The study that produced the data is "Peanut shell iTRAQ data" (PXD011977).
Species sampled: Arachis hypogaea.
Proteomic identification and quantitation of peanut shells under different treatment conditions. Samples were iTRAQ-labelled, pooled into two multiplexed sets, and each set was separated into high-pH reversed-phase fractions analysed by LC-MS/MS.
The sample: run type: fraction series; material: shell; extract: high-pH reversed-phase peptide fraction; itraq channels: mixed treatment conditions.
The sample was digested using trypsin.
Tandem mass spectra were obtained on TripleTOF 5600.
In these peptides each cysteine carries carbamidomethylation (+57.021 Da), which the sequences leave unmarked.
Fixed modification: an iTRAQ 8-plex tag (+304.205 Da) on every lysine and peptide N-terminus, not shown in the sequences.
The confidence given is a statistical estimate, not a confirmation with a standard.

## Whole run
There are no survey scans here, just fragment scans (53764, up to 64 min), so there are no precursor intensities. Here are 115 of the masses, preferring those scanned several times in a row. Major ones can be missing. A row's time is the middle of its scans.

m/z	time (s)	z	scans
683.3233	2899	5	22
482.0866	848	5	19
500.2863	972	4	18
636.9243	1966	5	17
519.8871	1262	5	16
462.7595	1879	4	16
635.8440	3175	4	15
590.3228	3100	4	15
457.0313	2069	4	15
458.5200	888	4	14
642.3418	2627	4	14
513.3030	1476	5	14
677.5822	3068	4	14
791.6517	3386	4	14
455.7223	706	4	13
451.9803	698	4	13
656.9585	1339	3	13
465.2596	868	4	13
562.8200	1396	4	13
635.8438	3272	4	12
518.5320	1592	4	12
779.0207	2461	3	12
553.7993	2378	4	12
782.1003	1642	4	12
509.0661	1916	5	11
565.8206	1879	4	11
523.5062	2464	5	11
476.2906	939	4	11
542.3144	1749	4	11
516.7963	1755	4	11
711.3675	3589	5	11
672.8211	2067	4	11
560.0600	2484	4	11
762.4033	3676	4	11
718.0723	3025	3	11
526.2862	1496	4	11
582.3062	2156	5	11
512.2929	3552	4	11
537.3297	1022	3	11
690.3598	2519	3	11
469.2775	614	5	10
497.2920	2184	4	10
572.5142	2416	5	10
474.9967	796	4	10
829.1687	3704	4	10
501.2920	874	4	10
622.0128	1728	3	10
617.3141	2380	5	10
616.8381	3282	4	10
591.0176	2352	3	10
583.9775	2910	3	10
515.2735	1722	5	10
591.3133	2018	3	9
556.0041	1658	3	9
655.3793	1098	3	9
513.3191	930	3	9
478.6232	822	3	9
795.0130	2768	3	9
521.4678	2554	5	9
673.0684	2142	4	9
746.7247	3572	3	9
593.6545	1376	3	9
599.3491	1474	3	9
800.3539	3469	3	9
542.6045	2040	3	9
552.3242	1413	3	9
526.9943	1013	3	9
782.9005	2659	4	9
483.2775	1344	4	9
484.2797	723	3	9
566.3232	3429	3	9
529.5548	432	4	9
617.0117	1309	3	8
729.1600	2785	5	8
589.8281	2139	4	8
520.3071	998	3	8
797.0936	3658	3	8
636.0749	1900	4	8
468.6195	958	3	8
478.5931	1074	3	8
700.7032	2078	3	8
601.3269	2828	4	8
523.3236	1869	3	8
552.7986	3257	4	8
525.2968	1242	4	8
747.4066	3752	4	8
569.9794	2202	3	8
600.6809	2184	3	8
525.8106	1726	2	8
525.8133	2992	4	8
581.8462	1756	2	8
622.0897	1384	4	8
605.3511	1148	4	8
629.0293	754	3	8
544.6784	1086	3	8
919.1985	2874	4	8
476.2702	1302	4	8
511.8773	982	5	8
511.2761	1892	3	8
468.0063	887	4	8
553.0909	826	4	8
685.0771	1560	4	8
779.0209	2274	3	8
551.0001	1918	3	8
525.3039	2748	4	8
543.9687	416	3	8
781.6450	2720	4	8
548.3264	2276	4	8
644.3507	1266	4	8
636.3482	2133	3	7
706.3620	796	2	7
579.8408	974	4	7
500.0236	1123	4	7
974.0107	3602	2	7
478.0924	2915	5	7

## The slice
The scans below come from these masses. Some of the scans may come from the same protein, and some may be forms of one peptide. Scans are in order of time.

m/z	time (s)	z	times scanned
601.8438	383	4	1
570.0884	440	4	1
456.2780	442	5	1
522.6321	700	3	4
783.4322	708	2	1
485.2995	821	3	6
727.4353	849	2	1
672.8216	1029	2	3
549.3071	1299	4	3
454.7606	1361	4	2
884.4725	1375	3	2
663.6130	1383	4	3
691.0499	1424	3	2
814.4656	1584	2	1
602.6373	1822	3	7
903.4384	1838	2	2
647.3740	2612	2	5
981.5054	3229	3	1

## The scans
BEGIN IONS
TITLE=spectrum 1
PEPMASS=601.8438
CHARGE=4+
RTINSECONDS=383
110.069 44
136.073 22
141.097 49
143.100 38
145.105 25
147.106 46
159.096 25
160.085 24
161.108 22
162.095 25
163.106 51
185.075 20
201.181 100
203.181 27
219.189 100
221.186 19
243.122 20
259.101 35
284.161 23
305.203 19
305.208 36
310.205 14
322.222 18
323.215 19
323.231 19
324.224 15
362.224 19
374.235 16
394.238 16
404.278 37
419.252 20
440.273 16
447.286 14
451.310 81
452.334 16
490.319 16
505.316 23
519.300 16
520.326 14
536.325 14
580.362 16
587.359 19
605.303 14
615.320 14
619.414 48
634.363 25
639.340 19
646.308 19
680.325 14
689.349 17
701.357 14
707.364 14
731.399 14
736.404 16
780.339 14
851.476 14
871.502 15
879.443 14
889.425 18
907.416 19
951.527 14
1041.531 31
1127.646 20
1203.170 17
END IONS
Likeliest peptide: unidentified

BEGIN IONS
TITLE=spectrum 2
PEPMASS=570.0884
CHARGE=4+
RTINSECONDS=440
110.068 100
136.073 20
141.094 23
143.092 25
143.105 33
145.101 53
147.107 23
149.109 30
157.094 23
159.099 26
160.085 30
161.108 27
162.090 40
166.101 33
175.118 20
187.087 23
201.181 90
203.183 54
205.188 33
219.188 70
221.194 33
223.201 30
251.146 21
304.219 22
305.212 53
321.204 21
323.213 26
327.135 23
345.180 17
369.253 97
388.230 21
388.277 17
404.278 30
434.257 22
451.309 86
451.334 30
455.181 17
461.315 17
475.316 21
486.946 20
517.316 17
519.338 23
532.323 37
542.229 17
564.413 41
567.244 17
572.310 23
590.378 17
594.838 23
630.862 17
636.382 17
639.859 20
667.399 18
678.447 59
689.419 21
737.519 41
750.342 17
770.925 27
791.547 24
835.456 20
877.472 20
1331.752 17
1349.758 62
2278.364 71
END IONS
Likeliest peptide: KPNDQSAHINLK [confident]
Protein: Ubiquitin-like domain-containing protein (Ahy_A07g031648, A0A445C4N3)
Fragment assignments:
| m/z | ion |
|---|---|
| 305.21 | intact tag |
| 532.32 | b4++ |
| 564.41 | y2 |
| 630.86 | b6-H2O++ |
| 639.86 | b6++ |
| 678.45 | y3 |
| 737.52 | b1 |
| 770.93 | y11++ |
| 1331.75 | b7-H2O |
| 1349.76 | b7 |

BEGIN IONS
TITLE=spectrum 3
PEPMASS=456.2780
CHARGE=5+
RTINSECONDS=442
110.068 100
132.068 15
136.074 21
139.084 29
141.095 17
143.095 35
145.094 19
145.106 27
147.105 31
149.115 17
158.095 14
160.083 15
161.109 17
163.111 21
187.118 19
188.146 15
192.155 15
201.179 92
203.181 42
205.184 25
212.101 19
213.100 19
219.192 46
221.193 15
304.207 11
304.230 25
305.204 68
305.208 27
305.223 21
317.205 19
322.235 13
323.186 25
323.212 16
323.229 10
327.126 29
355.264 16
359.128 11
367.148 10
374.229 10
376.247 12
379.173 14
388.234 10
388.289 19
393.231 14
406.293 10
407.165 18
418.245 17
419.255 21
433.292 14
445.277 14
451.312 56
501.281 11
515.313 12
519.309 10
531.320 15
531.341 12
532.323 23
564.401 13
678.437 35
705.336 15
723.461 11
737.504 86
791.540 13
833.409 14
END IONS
The same neutral mass as scan 2, at another charge and at about the same time. Shared peaks include that scan's b1, b4++, y2 and y3.
Likeliest peptide: KPNDQSAHINLK [confident]
Protein: Ubiquitin-like domain-containing protein (Ahy_A07g031648, A0A445C4N3)
Fragment assignments:
| m/z | ion |
|---|---|
| 110.07 | immonium H |
| 451.31 | y1 |
| 532.32 | b4++ |
| 564.40 | y2 |
| 678.44 | y3 |
| 737.50 | b1 |
| 791.54 | y4 |

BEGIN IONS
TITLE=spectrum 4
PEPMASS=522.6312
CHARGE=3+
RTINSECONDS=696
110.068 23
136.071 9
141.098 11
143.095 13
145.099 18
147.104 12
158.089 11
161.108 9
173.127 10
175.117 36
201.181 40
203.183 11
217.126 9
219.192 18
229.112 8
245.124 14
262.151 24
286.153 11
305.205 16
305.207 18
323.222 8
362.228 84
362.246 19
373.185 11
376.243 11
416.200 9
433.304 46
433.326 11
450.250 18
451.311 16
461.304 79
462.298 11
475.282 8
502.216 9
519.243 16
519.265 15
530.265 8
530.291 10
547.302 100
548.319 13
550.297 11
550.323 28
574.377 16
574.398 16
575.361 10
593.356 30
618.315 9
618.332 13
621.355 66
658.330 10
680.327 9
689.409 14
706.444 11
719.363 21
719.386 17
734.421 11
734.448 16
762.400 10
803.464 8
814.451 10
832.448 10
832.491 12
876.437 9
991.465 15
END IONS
Likeliest peptide: TSGAILTVQESR [confident]
Protein: K Homology domain-containing protein (Ahy_B04g070558, A0A444ZHP8)
Fragment assignments:
| m/z | ion |
|---|---|
| 175.12 | y1 |
| 245.12 | y2-NH3 |
| 262.15 | y2 |
| 373.19 | y3-H2O |
| 475.28 | b2-H2O |
| 502.22 | y4-NH3 |
| 519.24 | y4 |
| 550.32 | b3 |
| 593.36 | a4 |
| 618.32 | y5 |
| 621.36 | b4 |
| 719.36 | y6 |
| 734.45 | b5 |
| 814.45 | y7-H2O |
| 832.45 | y7 |

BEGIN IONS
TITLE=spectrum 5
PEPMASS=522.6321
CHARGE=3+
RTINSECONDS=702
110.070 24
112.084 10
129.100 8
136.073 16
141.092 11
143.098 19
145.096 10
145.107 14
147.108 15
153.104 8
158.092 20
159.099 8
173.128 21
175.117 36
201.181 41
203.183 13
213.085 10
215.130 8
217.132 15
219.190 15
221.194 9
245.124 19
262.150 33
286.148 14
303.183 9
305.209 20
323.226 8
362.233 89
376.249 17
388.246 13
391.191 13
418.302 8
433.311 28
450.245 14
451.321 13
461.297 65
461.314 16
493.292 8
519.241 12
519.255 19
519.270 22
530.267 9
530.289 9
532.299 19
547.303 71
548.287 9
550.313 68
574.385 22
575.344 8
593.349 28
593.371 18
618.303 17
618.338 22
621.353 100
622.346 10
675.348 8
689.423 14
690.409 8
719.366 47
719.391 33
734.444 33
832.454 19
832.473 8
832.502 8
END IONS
The same precursor as scan 4 and at about the same time. The peaks in common include that scan's b3, b4, b5, y1, y2, y4, y6 and y7.
Likeliest peptide: TSGAILTVQESR [confident]
Protein: K Homology domain-containing protein (Ahy_B04g070558, A0A444ZHP8)
Fragment assignments:
| m/z | ion |
|---|---|
| 158.09 | y1-NH3 |
| 175.12 | y1 |
| 245.12 | y2-NH3 |
| 262.15 | y2 |
| 391.19 | y3 |
| 493.29 | b2 |
| 519.26 | y4 |
| 532.30 | b3-H2O |
| 550.31 | b3 |
| 621.35 | b4 |
| 719.37 | y6 |
| 734.44 | b5 |
| 832.45 | y7 |

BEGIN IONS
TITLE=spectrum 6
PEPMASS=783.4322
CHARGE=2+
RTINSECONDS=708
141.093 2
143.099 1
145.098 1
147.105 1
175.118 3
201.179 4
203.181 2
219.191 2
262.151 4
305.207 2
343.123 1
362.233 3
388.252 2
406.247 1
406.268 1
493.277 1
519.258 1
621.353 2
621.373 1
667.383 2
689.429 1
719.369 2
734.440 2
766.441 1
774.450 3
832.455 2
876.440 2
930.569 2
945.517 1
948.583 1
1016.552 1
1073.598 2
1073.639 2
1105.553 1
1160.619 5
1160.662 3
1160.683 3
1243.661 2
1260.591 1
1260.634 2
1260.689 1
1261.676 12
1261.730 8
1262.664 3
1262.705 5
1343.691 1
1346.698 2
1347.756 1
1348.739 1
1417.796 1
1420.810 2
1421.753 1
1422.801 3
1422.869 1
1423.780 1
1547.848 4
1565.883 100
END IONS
Same neutral mass as scan 4, in a different charge state and at about the same time. Shared peaks include that scan's b4, b5, y1, y2, y6 and y7.
Likeliest peptide: TSGAILTVQESR [fairly confident]
Protein: K Homology domain-containing protein (Ahy_B04g070558, A0A444ZHP8)
Fragment assignments:
| m/z | ion |
|---|---|
| 175.12 | y1 |
| 262.15 | y2 |
| 406.27 | b1 |
| 519.26 | y4 |
| 621.35 | b4 |
| 719.37 | y6 |
| 734.44 | b5 |
| 774.45 | p-H2O++ |
| 832.46 | y7 |
| 930.57 | b7-H2O |
| 948.58 | b7 |
| 1073.60 | y10 |
| 1160.62 | y11 |
| 1565.88 | p |

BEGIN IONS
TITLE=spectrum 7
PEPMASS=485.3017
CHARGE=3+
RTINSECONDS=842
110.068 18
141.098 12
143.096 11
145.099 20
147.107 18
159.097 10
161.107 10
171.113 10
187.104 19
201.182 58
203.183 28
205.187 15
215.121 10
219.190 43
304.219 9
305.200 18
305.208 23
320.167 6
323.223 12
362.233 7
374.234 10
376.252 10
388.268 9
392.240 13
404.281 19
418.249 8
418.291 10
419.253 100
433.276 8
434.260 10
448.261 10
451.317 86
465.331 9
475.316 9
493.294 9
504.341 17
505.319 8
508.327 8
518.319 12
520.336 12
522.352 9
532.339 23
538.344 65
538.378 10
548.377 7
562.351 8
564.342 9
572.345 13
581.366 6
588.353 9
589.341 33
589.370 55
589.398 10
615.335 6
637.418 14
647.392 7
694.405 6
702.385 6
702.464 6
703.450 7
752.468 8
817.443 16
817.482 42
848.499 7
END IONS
Likeliest peptide: NLGLDVSK [confident]
Protein: ACT domain-containing protein ACR (DS421_19g671000, A0A6B9VCD4)
Fragment assignments:
| m/z | ion |
|---|---|
| 171.11 | internal-LG |
| 419.25 | b1 |
| 433.28 | y5++ |
| 451.32 | y1 |
| 504.34 | a2 |
| 518.32 | y7++ |
| 520.34 | y2-H2O |
| 532.34 | b2 |
| 538.34 | y2 |
| 572.35 | b3-NH3 |
| 589.37 | b3 |
| 637.42 | y3 |
| 817.48 | b5 |
| 848.50 | y5-NH3 |

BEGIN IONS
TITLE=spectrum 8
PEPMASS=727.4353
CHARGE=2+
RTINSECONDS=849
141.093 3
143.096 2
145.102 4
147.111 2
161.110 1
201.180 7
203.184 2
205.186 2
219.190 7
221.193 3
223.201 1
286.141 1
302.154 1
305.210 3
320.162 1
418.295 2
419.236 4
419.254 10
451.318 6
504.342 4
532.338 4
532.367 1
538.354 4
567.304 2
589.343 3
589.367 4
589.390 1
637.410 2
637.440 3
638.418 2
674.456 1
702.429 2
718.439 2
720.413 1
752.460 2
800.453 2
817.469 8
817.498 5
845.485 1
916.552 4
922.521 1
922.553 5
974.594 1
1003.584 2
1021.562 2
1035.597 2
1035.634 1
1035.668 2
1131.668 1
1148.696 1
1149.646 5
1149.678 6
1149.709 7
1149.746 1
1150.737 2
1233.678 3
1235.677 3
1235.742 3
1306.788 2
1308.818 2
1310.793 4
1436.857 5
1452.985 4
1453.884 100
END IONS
Same neutral mass as scan 7, in a different charge state and at about the same time. The peaks in common include scan 7's b1, b2, b3, b5, y1, y2 and y3.
Likeliest peptide: NLGLDVSK [confident]
Protein: ACT domain-containing protein ACR (DS421_19g671000, A0A6B9VCD4)
Fragment assignments:
| m/z | ion |
|---|---|
| 286.14 | internal-GLD |
| 305.21 | intact tag |
| 419.25 | b1 |
| 451.32 | y1 |
| 504.34 | a2 |
| 532.34 | b2 |
| 538.35 | y2 |
| 589.37 | b3 |
| 637.41 | y3 |
| 718.44 | p-H2O++ |
| 752.46 | y4 |
| 800.45 | b5-NH3 |
| 817.47 | b5 |
| 916.55 | b6 |
| 922.55 | y6 |
| 1003.58 | b7 |
| 1035.63 | y7 |
| 1453.88 | p |

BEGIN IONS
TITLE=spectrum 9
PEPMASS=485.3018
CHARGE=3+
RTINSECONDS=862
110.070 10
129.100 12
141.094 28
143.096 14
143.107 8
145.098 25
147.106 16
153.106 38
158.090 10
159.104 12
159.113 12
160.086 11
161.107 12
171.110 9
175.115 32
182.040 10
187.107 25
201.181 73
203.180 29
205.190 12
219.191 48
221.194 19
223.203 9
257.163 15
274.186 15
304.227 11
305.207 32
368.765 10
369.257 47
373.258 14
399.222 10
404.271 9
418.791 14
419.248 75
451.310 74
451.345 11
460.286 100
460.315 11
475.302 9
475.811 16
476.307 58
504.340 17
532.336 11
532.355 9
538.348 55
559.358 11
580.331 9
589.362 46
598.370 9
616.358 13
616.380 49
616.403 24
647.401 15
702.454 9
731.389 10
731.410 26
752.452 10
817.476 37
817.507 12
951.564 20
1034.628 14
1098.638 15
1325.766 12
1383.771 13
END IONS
The same precursor as scan 7 and at about the same time. The peaks in common include that scan's b1, b2, b3, b5, y1 and y2.
Likeliest peptide: NLGLDVSK [confident]
Protein: ACT domain-containing protein ACR (DS421_19g671000, A0A6B9VCD4)
Fragment assignments:
| m/z | ion |
|---|---|
| 399.22 | internal-LGLD |
| 419.25 | b1 |
| 451.31 | y1 |
| 504.34 | a2 |
| 532.34 | b2 |
| 538.35 | y2 |
| 589.36 | b3 |
| 702.45 | b4 |
| 752.45 | y4 |
| 817.48 | b5 |
Probably co-isolated: KVDM[Oxidation]LDGVSVVR, 4+, precursor 486.29. Ions: y2 274.19, y3 373.26, y4 460.29, y5 559.36, y6 616.38, b4 1098.64, b7 1383.77

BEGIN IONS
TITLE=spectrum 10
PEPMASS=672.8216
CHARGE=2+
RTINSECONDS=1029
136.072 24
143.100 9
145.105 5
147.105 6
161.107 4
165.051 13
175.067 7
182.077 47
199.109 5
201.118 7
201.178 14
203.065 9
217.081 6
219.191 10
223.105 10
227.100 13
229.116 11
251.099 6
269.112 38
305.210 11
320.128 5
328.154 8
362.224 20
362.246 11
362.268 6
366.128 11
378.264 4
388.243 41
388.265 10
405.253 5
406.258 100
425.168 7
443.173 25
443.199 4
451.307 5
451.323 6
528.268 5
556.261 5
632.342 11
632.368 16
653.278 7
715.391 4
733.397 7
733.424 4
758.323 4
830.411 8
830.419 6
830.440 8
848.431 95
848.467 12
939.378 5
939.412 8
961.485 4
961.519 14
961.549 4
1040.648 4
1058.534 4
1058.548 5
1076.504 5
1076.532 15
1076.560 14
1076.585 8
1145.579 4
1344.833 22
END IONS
Likeliest peptide: TPETDIDSY [confident]
Protein: ACT domain-containing protein ACR (DS421_19g671000, A0A6B9VCD4)
Fragment assignments:
| m/z | ion |
|---|---|
| 136.07 | immonium Y |
| 182.08 | y1 |
| 251.10 | y2-H2O |
| 269.11 | y2 |
| 305.21 | intact tag |
| 366.13 | y3-H2O |
| 378.26 | a1 |
| 406.26 | b1 |
| 443.17 | internal-PETD |
| 556.26 | internal-PETDI |
| 632.37 | b3 |
| 715.39 | b4-H2O |
| 733.40 | b4 |
| 830.42 | b5-H2O |
| 848.43 | b5 |
| 939.38 | y8 |
| 961.52 | b6 |
| 1058.53 | b7-H2O |
| 1076.53 | b7 |
| 1145.58 | b8-H2O |

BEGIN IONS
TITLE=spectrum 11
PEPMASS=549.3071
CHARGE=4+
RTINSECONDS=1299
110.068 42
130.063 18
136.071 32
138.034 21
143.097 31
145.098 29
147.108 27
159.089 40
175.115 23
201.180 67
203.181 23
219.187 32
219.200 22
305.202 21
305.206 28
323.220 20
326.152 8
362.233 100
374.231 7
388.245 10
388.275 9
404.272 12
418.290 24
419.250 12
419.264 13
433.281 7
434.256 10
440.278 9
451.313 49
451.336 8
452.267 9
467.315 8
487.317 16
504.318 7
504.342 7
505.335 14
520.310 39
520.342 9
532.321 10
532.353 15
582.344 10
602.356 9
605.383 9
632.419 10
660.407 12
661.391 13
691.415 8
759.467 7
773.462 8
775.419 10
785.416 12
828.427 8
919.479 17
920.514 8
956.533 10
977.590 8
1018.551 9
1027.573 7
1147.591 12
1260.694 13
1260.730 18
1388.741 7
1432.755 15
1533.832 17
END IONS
Likeliest peptide: GWLTGDGPQEELRK [fairly confident]
Protein: Acyl-coenzyme A oxidase (Ahy_A03g015158, A0A445DZS7)
Fragment assignments:
| m/z | ion |
|---|---|
| 159.09 | immonium W |
| 362.23 | b1 |
| 451.31 | y1 |
| 520.31 | a2 |
| 602.36 | y7++ |
| 661.39 | b3 |
| 1260.73 | y8 |
| 1432.76 | y10 |
| 1533.83 | y11 |

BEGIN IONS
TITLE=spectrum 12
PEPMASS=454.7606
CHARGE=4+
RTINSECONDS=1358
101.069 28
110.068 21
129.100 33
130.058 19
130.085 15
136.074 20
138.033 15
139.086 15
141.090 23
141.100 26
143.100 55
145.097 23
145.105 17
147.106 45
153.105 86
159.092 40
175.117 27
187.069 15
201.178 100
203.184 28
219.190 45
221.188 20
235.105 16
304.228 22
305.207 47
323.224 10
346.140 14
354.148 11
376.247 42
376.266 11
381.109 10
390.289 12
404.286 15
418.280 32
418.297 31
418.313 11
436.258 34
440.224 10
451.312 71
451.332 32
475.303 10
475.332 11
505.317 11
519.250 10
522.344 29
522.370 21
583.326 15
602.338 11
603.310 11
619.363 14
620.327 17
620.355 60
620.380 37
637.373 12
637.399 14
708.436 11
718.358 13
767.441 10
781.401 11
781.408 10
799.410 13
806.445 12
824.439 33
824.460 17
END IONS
Likeliest peptide: none found

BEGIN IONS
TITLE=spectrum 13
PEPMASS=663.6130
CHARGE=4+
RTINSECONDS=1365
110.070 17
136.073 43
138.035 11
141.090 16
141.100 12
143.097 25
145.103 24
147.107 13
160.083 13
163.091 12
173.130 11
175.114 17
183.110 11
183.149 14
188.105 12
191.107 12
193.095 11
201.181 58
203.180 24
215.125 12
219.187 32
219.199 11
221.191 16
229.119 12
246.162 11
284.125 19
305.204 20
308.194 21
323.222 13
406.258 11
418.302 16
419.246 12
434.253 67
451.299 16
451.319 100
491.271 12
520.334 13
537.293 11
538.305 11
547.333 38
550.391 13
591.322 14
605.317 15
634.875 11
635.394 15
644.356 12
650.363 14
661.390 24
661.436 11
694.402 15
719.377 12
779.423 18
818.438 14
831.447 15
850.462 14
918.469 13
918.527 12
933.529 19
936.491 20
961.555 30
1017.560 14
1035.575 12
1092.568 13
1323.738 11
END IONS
Likeliest peptide: EINTSSVGYQPPLPADQVK [confident]
Protein: DNA/RNA-binding protein Alba-like domain-containing protein (Ahy_A06g026196, A0A445CJR0)
Fragment assignments:
| m/z | ion |
|---|---|
| 136.07 | immonium Y |
| 284.13 | internal-PAD |
| 308.19 | internal-PPL |
| 406.26 | a1 |
| 434.25 | b1 |
| 451.32 | y1 |
| 547.33 | b2 |
| 550.39 | y2 |
| 634.88 | y9++ |
| 644.36 | b3-NH3 |
| 661.39 | b3 |
| 831.45 | b5-H2O |
| 918.47 | b6-H2O |
| 936.49 | b6 |
| 961.56 | y6 |
| 1017.56 | b7-H2O |
| 1035.58 | b7 |
| 1092.57 | b8 |

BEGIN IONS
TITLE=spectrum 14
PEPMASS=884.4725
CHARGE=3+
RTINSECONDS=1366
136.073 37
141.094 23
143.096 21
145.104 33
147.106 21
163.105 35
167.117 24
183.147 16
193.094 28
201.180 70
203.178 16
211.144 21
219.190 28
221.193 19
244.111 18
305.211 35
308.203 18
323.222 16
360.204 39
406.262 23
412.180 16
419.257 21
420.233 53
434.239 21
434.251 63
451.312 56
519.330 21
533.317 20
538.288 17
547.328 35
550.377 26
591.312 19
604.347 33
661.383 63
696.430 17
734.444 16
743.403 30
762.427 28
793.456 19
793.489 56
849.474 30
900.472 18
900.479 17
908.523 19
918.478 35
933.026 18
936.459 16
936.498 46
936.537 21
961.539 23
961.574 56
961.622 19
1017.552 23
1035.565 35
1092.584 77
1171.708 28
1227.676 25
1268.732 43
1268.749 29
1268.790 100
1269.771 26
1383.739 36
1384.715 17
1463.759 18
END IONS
Same neutral mass as scan 13, in a different charge state and at about the same time. Shared peaks include that scan's b1, b3, b6, b7, b8, y1 and y6.
Likeliest peptide: EINTSSVGYQPPLPADQVK [confident]
Protein: DNA/RNA-binding protein Alba-like domain-containing protein (Ahy_A06g026196, A0A445CJR0)
Fragment assignments:
| m/z | ion |
|---|---|
| 136.07 | immonium Y |
| 305.21 | intact tag |
| 406.26 | a1 |
| 412.18 | internal-PADQ |
| 434.25 | b1 |
| 451.31 | y1 |
| 550.38 | y2 |
| 591.31 | internal-PPLPAD |
| 661.38 | b3 |
| 762.43 | b4 |
| 849.47 | b5 |
| 918.48 | b6-H2O |
| 936.50 | b6 |
| 961.57 | y6 |
| 1017.55 | b7-H2O |
| 1035.57 | b7 |
| 1092.58 | b8 |
| 1171.71 | y8 |
| 1268.75 | y9 |
| 1463.76 | b11-NH3 |

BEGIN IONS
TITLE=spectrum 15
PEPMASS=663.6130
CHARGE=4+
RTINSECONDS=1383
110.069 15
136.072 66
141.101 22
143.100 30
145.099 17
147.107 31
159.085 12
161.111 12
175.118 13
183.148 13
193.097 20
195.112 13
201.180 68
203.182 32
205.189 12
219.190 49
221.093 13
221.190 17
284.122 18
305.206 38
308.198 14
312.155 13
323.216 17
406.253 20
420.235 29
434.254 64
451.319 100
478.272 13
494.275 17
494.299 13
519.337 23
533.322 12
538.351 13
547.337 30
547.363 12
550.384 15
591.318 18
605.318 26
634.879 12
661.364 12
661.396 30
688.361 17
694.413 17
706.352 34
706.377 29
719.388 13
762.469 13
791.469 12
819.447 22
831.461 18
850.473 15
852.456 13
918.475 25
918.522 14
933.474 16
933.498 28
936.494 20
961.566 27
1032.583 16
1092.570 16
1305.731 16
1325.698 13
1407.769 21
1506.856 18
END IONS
The same precursor as scan 13 and at about the same time. Shared peaks include scan 13's b1, b2, b6, b8, y1, y2, y6 and y9++.
Likeliest peptide: EINTSSVGYQPPLPADQVK [fairly confident]
Protein: DNA/RNA-binding protein Alba-like domain-containing protein (Ahy_A06g026196, A0A445CJR0)
Fragment assignments:
| m/z | ion |
|---|---|
| 284.12 | internal-PAD |
| 308.20 | internal-PPL |
| 406.25 | a1 |
| 434.25 | b1 |
| 451.32 | y1 |
| 519.34 | a2 |
| 547.34 | b2 |
| 550.38 | y2 |
| 591.32 | internal-PPLPAD |
| 634.88 | y9++ |
| 831.46 | b5-H2O |
| 918.48 | b6-H2O |
| 936.49 | b6 |
| 961.57 | y6 |
| 1092.57 | b8 |

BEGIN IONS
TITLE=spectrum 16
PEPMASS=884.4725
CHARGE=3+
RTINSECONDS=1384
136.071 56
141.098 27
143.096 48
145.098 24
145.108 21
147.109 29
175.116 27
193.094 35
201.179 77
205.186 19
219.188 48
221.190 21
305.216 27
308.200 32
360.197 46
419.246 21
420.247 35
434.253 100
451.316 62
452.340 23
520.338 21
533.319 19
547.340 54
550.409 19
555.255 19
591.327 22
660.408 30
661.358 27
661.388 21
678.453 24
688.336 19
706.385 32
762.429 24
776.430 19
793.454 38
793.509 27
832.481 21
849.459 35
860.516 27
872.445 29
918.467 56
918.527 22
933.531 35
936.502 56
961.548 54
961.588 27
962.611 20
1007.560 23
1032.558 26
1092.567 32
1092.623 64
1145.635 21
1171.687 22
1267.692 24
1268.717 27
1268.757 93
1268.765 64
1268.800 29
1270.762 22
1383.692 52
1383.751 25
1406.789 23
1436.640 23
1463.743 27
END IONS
The same precursor as scan 14 and at about the same time. Recurring here: that scan's b3, b4, b5, b6, b8, y1, y8 and y9.
Likeliest peptide: EINTSSVGYQPPLPADQVK [confident]
Protein: DNA/RNA-binding protein Alba-like domain-containing protein (Ahy_A06g026196, A0A445CJR0)
Fragment assignments:
| m/z | ion |
|---|---|
| 434.25 | b1 |
| 451.32 | y1 |
| 547.34 | b2 |
| 661.39 | b3 |
| 678.45 | y3 |
| 762.43 | b4 |
| 776.43 | y4-NH3 |
| 849.46 | b5 |
| 918.47 | b6-H2O |
| 936.50 | b6 |
| 961.55 | y6 |
| 1092.57 | b8 |
| 1171.69 | y8 |
| 1268.76 | y9 |
| 1383.69 | b10 |
| 1463.74 | b11-NH3 |

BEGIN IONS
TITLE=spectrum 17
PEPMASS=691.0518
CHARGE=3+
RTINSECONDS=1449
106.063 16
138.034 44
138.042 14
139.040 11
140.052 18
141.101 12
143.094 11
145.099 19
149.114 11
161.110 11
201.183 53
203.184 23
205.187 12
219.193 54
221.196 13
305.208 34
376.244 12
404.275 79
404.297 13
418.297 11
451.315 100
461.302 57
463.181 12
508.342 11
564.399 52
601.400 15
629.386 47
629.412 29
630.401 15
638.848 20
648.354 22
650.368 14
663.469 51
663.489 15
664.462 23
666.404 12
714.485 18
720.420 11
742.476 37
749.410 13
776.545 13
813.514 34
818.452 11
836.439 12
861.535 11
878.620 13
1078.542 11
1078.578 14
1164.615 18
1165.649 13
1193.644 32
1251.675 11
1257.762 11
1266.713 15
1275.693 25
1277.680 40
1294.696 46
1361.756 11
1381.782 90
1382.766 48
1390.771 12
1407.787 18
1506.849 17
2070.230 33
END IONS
Likeliest peptide: EVESSLSQLQQSK [tentative]
Protein: adenylate kinase (Ahy_B03g066258, A0A445A3I9), if the peptide is right
Fragment assignments:
| m/z | ion |
|---|---|
| 451.32 | y1 |
| 666.40 | y3 |
| 749.41 | b4 |
| 836.44 | b5 |
| 1164.62 | b8 |
| 1277.68 | b9 |

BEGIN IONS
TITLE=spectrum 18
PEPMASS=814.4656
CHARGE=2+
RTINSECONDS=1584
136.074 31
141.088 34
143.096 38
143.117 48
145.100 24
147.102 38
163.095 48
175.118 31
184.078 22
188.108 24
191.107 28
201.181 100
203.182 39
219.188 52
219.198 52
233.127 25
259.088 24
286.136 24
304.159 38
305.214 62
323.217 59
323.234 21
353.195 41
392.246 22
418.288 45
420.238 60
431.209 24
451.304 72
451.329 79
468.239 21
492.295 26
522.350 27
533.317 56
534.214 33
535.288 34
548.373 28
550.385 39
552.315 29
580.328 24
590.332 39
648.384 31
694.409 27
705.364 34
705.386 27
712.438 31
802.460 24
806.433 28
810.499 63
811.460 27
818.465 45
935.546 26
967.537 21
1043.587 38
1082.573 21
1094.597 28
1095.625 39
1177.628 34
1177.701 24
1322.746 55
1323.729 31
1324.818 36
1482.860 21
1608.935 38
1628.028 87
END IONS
Likeliest peptide: DLGDLPYVK [confident]
Protein: Intron-binding protein aquarius (Ahy_B02g059565, A0A445AGU3)
Fragment assignments:
| m/z | ion |
|---|---|
| 136.07 | immonium Y |
| 392.25 | a1 |
| 420.24 | b1 |
| 533.32 | b2 |
| 550.39 | y2 |
| 590.33 | b3 |
| 705.36 | b4 |
| 810.50 | y4 |
| 818.47 | b5 |
| 1095.63 | y7 |
| 1177.63 | b8 |

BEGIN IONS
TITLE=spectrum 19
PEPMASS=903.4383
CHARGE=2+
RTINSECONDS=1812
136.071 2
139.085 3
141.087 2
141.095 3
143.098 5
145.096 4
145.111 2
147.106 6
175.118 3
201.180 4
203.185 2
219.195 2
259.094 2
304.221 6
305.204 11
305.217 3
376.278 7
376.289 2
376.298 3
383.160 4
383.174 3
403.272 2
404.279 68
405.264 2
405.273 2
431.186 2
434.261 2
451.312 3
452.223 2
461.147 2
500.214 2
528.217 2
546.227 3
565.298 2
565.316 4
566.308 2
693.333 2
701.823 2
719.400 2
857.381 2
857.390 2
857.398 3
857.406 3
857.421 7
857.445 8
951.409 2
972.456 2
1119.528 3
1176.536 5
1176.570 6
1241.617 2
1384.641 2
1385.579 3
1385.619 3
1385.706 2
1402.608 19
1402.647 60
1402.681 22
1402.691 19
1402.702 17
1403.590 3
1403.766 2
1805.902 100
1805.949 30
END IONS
Likeliest peptide: VPEGFDYELYNR [confident]
Protein: UDP-arabinopyranose mutase (Ahy_A05g024137, A0A445D5H5)
Fragment assignments:
| m/z | ion |
|---|---|
| 175.12 | y1 |
| 305.22 | intact tag |
| 376.29 | a1 |
| 404.28 | b1 |
| 452.22 | y3 |
| 546.23 | internal-PEGFD |
| 565.32 | y4 |
| 701.82 | y11++ |
| 857.42 | y6 |
| 972.46 | y7 |
| 1119.53 | y8 |
| 1176.54 | y9 |
| 1241.62 | b8 |
| 1384.64 | y11-H2O |
| 1385.62 | y11-NH3 |
| 1402.65 | y11 |

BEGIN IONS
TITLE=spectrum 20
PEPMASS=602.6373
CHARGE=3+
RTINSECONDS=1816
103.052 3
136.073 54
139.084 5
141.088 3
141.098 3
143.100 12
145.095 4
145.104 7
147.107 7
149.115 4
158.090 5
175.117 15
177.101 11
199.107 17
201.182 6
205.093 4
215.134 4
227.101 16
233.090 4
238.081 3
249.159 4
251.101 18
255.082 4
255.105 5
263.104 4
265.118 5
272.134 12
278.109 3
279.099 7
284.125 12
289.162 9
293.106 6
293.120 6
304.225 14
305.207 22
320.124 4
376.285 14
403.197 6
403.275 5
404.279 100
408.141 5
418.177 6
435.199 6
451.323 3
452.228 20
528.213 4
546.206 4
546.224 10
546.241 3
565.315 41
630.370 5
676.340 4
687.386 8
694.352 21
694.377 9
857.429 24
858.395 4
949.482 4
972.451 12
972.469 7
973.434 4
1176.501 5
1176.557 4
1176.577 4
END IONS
Same neutral mass as scan 19, in a different charge state and at about the same time. Recurring here: scan 19's b1, y1, y3, y4, y6 and y7.
Likeliest peptide: VPEGFDYELYNR [confident]
Protein: UDP-arabinopyranose mutase (Ahy_A05g024137, A0A445D5H5)
Fragment assignments:
| m/z | ion |
|---|---|
| 136.07 | immonium Y |
| 158.09 | y1-NH3 |
| 175.12 | y1 |
| 199.11 | internal-PE-CO |
| 227.10 | internal-PE |
| 251.10 | internal-DY-CO |
| 263.10 | internal-FD |
| 272.13 | y2-NH3 |
| 279.10 | internal-DY |
| 284.13 | internal-PEG |
| 289.16 | y2 |
| 320.12 | internal-GFD |
| 376.29 | a1 |
| 404.28 | b1 |
| 408.14 | internal-DYE |
| 435.20 | y3-NH3 |
| 452.23 | y3 |
| 565.32 | y4 |
| 630.37 | b3 |
| 676.34 | y5-H2O |
| 687.39 | b4 |
| 694.35 | y5 |
| 857.43 | y6 |
| 949.48 | b6 |
| 972.45 | y7 |

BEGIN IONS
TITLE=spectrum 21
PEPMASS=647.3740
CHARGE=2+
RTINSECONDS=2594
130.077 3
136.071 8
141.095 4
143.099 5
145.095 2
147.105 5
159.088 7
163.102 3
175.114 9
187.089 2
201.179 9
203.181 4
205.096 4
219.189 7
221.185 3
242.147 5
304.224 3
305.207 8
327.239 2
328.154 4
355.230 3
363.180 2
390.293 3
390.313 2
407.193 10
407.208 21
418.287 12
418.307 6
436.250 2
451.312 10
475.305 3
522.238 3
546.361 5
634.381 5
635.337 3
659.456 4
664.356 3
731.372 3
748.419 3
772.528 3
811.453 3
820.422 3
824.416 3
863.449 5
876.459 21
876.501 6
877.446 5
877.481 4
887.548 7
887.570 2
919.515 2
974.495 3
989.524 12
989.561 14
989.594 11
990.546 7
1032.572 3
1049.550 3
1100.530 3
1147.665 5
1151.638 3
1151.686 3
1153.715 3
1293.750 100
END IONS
Likeliest peptide: LGALIDTMR [fairly confident]
Protein: ACT domain-containing protein ACR (DS421_19g671000, A0A6B9VCD4)
Fragment assignments:
| m/z | ion |
|---|---|
| 407.21 | y3 |
| 522.24 | y4 |
| 546.36 | b3 |
| 731.37 | y6-NH3 |
| 772.53 | b5 |
| 876.46 | y8 |
| 887.55 | b6 |
| 1293.75 | p |

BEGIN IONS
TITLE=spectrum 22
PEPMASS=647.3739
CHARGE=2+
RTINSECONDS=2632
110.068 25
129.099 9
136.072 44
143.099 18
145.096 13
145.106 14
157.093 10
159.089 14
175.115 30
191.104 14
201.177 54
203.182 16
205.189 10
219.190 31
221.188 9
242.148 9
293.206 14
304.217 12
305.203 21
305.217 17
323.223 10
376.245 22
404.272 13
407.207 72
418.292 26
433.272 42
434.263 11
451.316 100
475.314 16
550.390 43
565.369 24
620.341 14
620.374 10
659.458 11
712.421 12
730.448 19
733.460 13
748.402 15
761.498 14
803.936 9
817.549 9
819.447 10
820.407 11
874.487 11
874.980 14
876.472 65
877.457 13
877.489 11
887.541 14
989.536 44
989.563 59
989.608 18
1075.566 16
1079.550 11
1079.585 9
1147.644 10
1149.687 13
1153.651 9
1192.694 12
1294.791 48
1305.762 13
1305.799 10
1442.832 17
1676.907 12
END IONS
Same precursor as scan 21. Shared peaks include scan 21's b6, y3 and y8.
Likeliest peptide: LGALIDTMR [confident]
Protein: ACT domain-containing protein ACR (DS421_19g671000, A0A6B9VCD4)
Fragment assignments:
| m/z | ion |
|---|---|
| 407.21 | y3 |
| 418.29 | b1 |
| 475.31 | b2 |
| 748.40 | y6 |
| 819.45 | y7 |
| 876.47 | y8 |
| 887.54 | b6 |

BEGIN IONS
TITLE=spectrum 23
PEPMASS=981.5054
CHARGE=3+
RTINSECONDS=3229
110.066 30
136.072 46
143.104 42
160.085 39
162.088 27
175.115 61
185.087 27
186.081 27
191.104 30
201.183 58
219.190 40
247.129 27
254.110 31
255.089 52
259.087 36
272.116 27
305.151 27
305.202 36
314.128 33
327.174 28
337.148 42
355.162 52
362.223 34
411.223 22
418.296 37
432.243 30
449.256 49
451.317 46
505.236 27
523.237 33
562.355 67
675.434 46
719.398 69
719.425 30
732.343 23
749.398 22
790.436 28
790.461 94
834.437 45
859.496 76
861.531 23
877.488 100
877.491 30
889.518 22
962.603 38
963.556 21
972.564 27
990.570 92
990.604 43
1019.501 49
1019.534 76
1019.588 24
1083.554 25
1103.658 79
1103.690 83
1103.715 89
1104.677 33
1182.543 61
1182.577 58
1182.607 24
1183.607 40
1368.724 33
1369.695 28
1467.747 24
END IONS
Likeliest peptide: GSLLDSLLPSSTVSVYGQDSSLSAVR [fairly confident]
Protein: K Homology domain-containing protein (Ahy_B04g070558, A0A444ZHP8)
Fragment assignments:
| m/z | ion |
|---|---|
| 562.36 | b3 |
| 675.43 | b4 |
| 719.40 | y7 |
| 790.46 | b5 |
| 834.44 | y8 |
| 859.50 | b6-H2O |
| 877.49 | b6 |
| 972.56 | b7-H2O |
| 990.57 | b7 |
| 1019.50 | y10 |
| 1103.66 | b8 |
| 1182.58 | y11 |
| 1182.61 | y23-NH3++ |
| 1467.75 | y14 |

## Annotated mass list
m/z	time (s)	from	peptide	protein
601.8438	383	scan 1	unknown	-
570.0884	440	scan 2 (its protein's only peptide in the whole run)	KPNDQSAHINLK	Ubiquitin-like domain-containing protein (A0A445C4N3) (rests on one peptide)
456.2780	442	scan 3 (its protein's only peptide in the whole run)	KPNDQSAHINLK	Ubiquitin-like domain-containing protein (A0A445C4N3) (rests on one peptide)
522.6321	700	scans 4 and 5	TSGAILTVQESR	K Homology domain-containing protein (A0A444ZHP8)
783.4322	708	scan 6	TSGAILTVQESR	K Homology domain-containing protein (A0A444ZHP8)
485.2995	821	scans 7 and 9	NLGLDVSK	ACT domain-containing protein ACR (A0A6B9VCD4)
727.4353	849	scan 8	NLGLDVSK	ACT domain-containing protein ACR (A0A6B9VCD4)
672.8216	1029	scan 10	TPETDIDSY	ACT domain-containing protein ACR (A0A6B9VCD4)
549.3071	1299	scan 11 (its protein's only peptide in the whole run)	GWLTGDGPQEELRK	Acyl-coenzyme A oxidase (A0A445DZS7) (rests on one peptide)
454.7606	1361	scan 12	unknown	-
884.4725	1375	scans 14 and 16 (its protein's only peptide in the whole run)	EINTSSVGYQPPLPADQVK	DNA/RNA-binding protein Alba-like domain-containing protein (A0A445CJR0) (rests on one peptide)
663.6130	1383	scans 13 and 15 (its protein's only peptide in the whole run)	EINTSSVGYQPPLPADQVK	DNA/RNA-binding protein Alba-like domain-containing protein (A0A445CJR0) (rests on one peptide)
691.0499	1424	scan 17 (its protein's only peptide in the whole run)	EVESSLSQLQQSK (only a guess)	adenylate kinase (A0A445A3I9), if the peptide is right (rests on one peptide)
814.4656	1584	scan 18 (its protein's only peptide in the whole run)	DLGDLPYVK	Intron-binding protein aquarius (A0A445AGU3) (rests on one peptide)
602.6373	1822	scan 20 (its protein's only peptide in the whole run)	VPEGFDYELYNR	UDP-arabinopyranose mutase (A0A445D5H5) (rests on one peptide)
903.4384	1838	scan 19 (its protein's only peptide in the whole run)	VPEGFDYELYNR	UDP-arabinopyranose mutase (A0A445D5H5) (rests on one peptide)
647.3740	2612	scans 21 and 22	LGALIDTMR	ACT domain-containing protein ACR (A0A6B9VCD4)
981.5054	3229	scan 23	GSLLDSLLPSSTVSVYGQDSSLSAVR	K Homology domain-containing protein (A0A444ZHP8)

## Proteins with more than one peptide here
- Scans 4, 5, 6 and 23: 2 peptides of K Homology domain-containing protein (Ahy_B04g070558, A0A444ZHP8). These scans cover residues 271-296 and 342-353 of its 472 residues.
- Scans 7, 8, 9, 10, 21 and 22: 3 peptides of ACT domain-containing protein ACR (DS421_19g671000, A0A6B9VCD4). These scans cover residues 155-163, 167-174 and 330-338 of its 338 residues.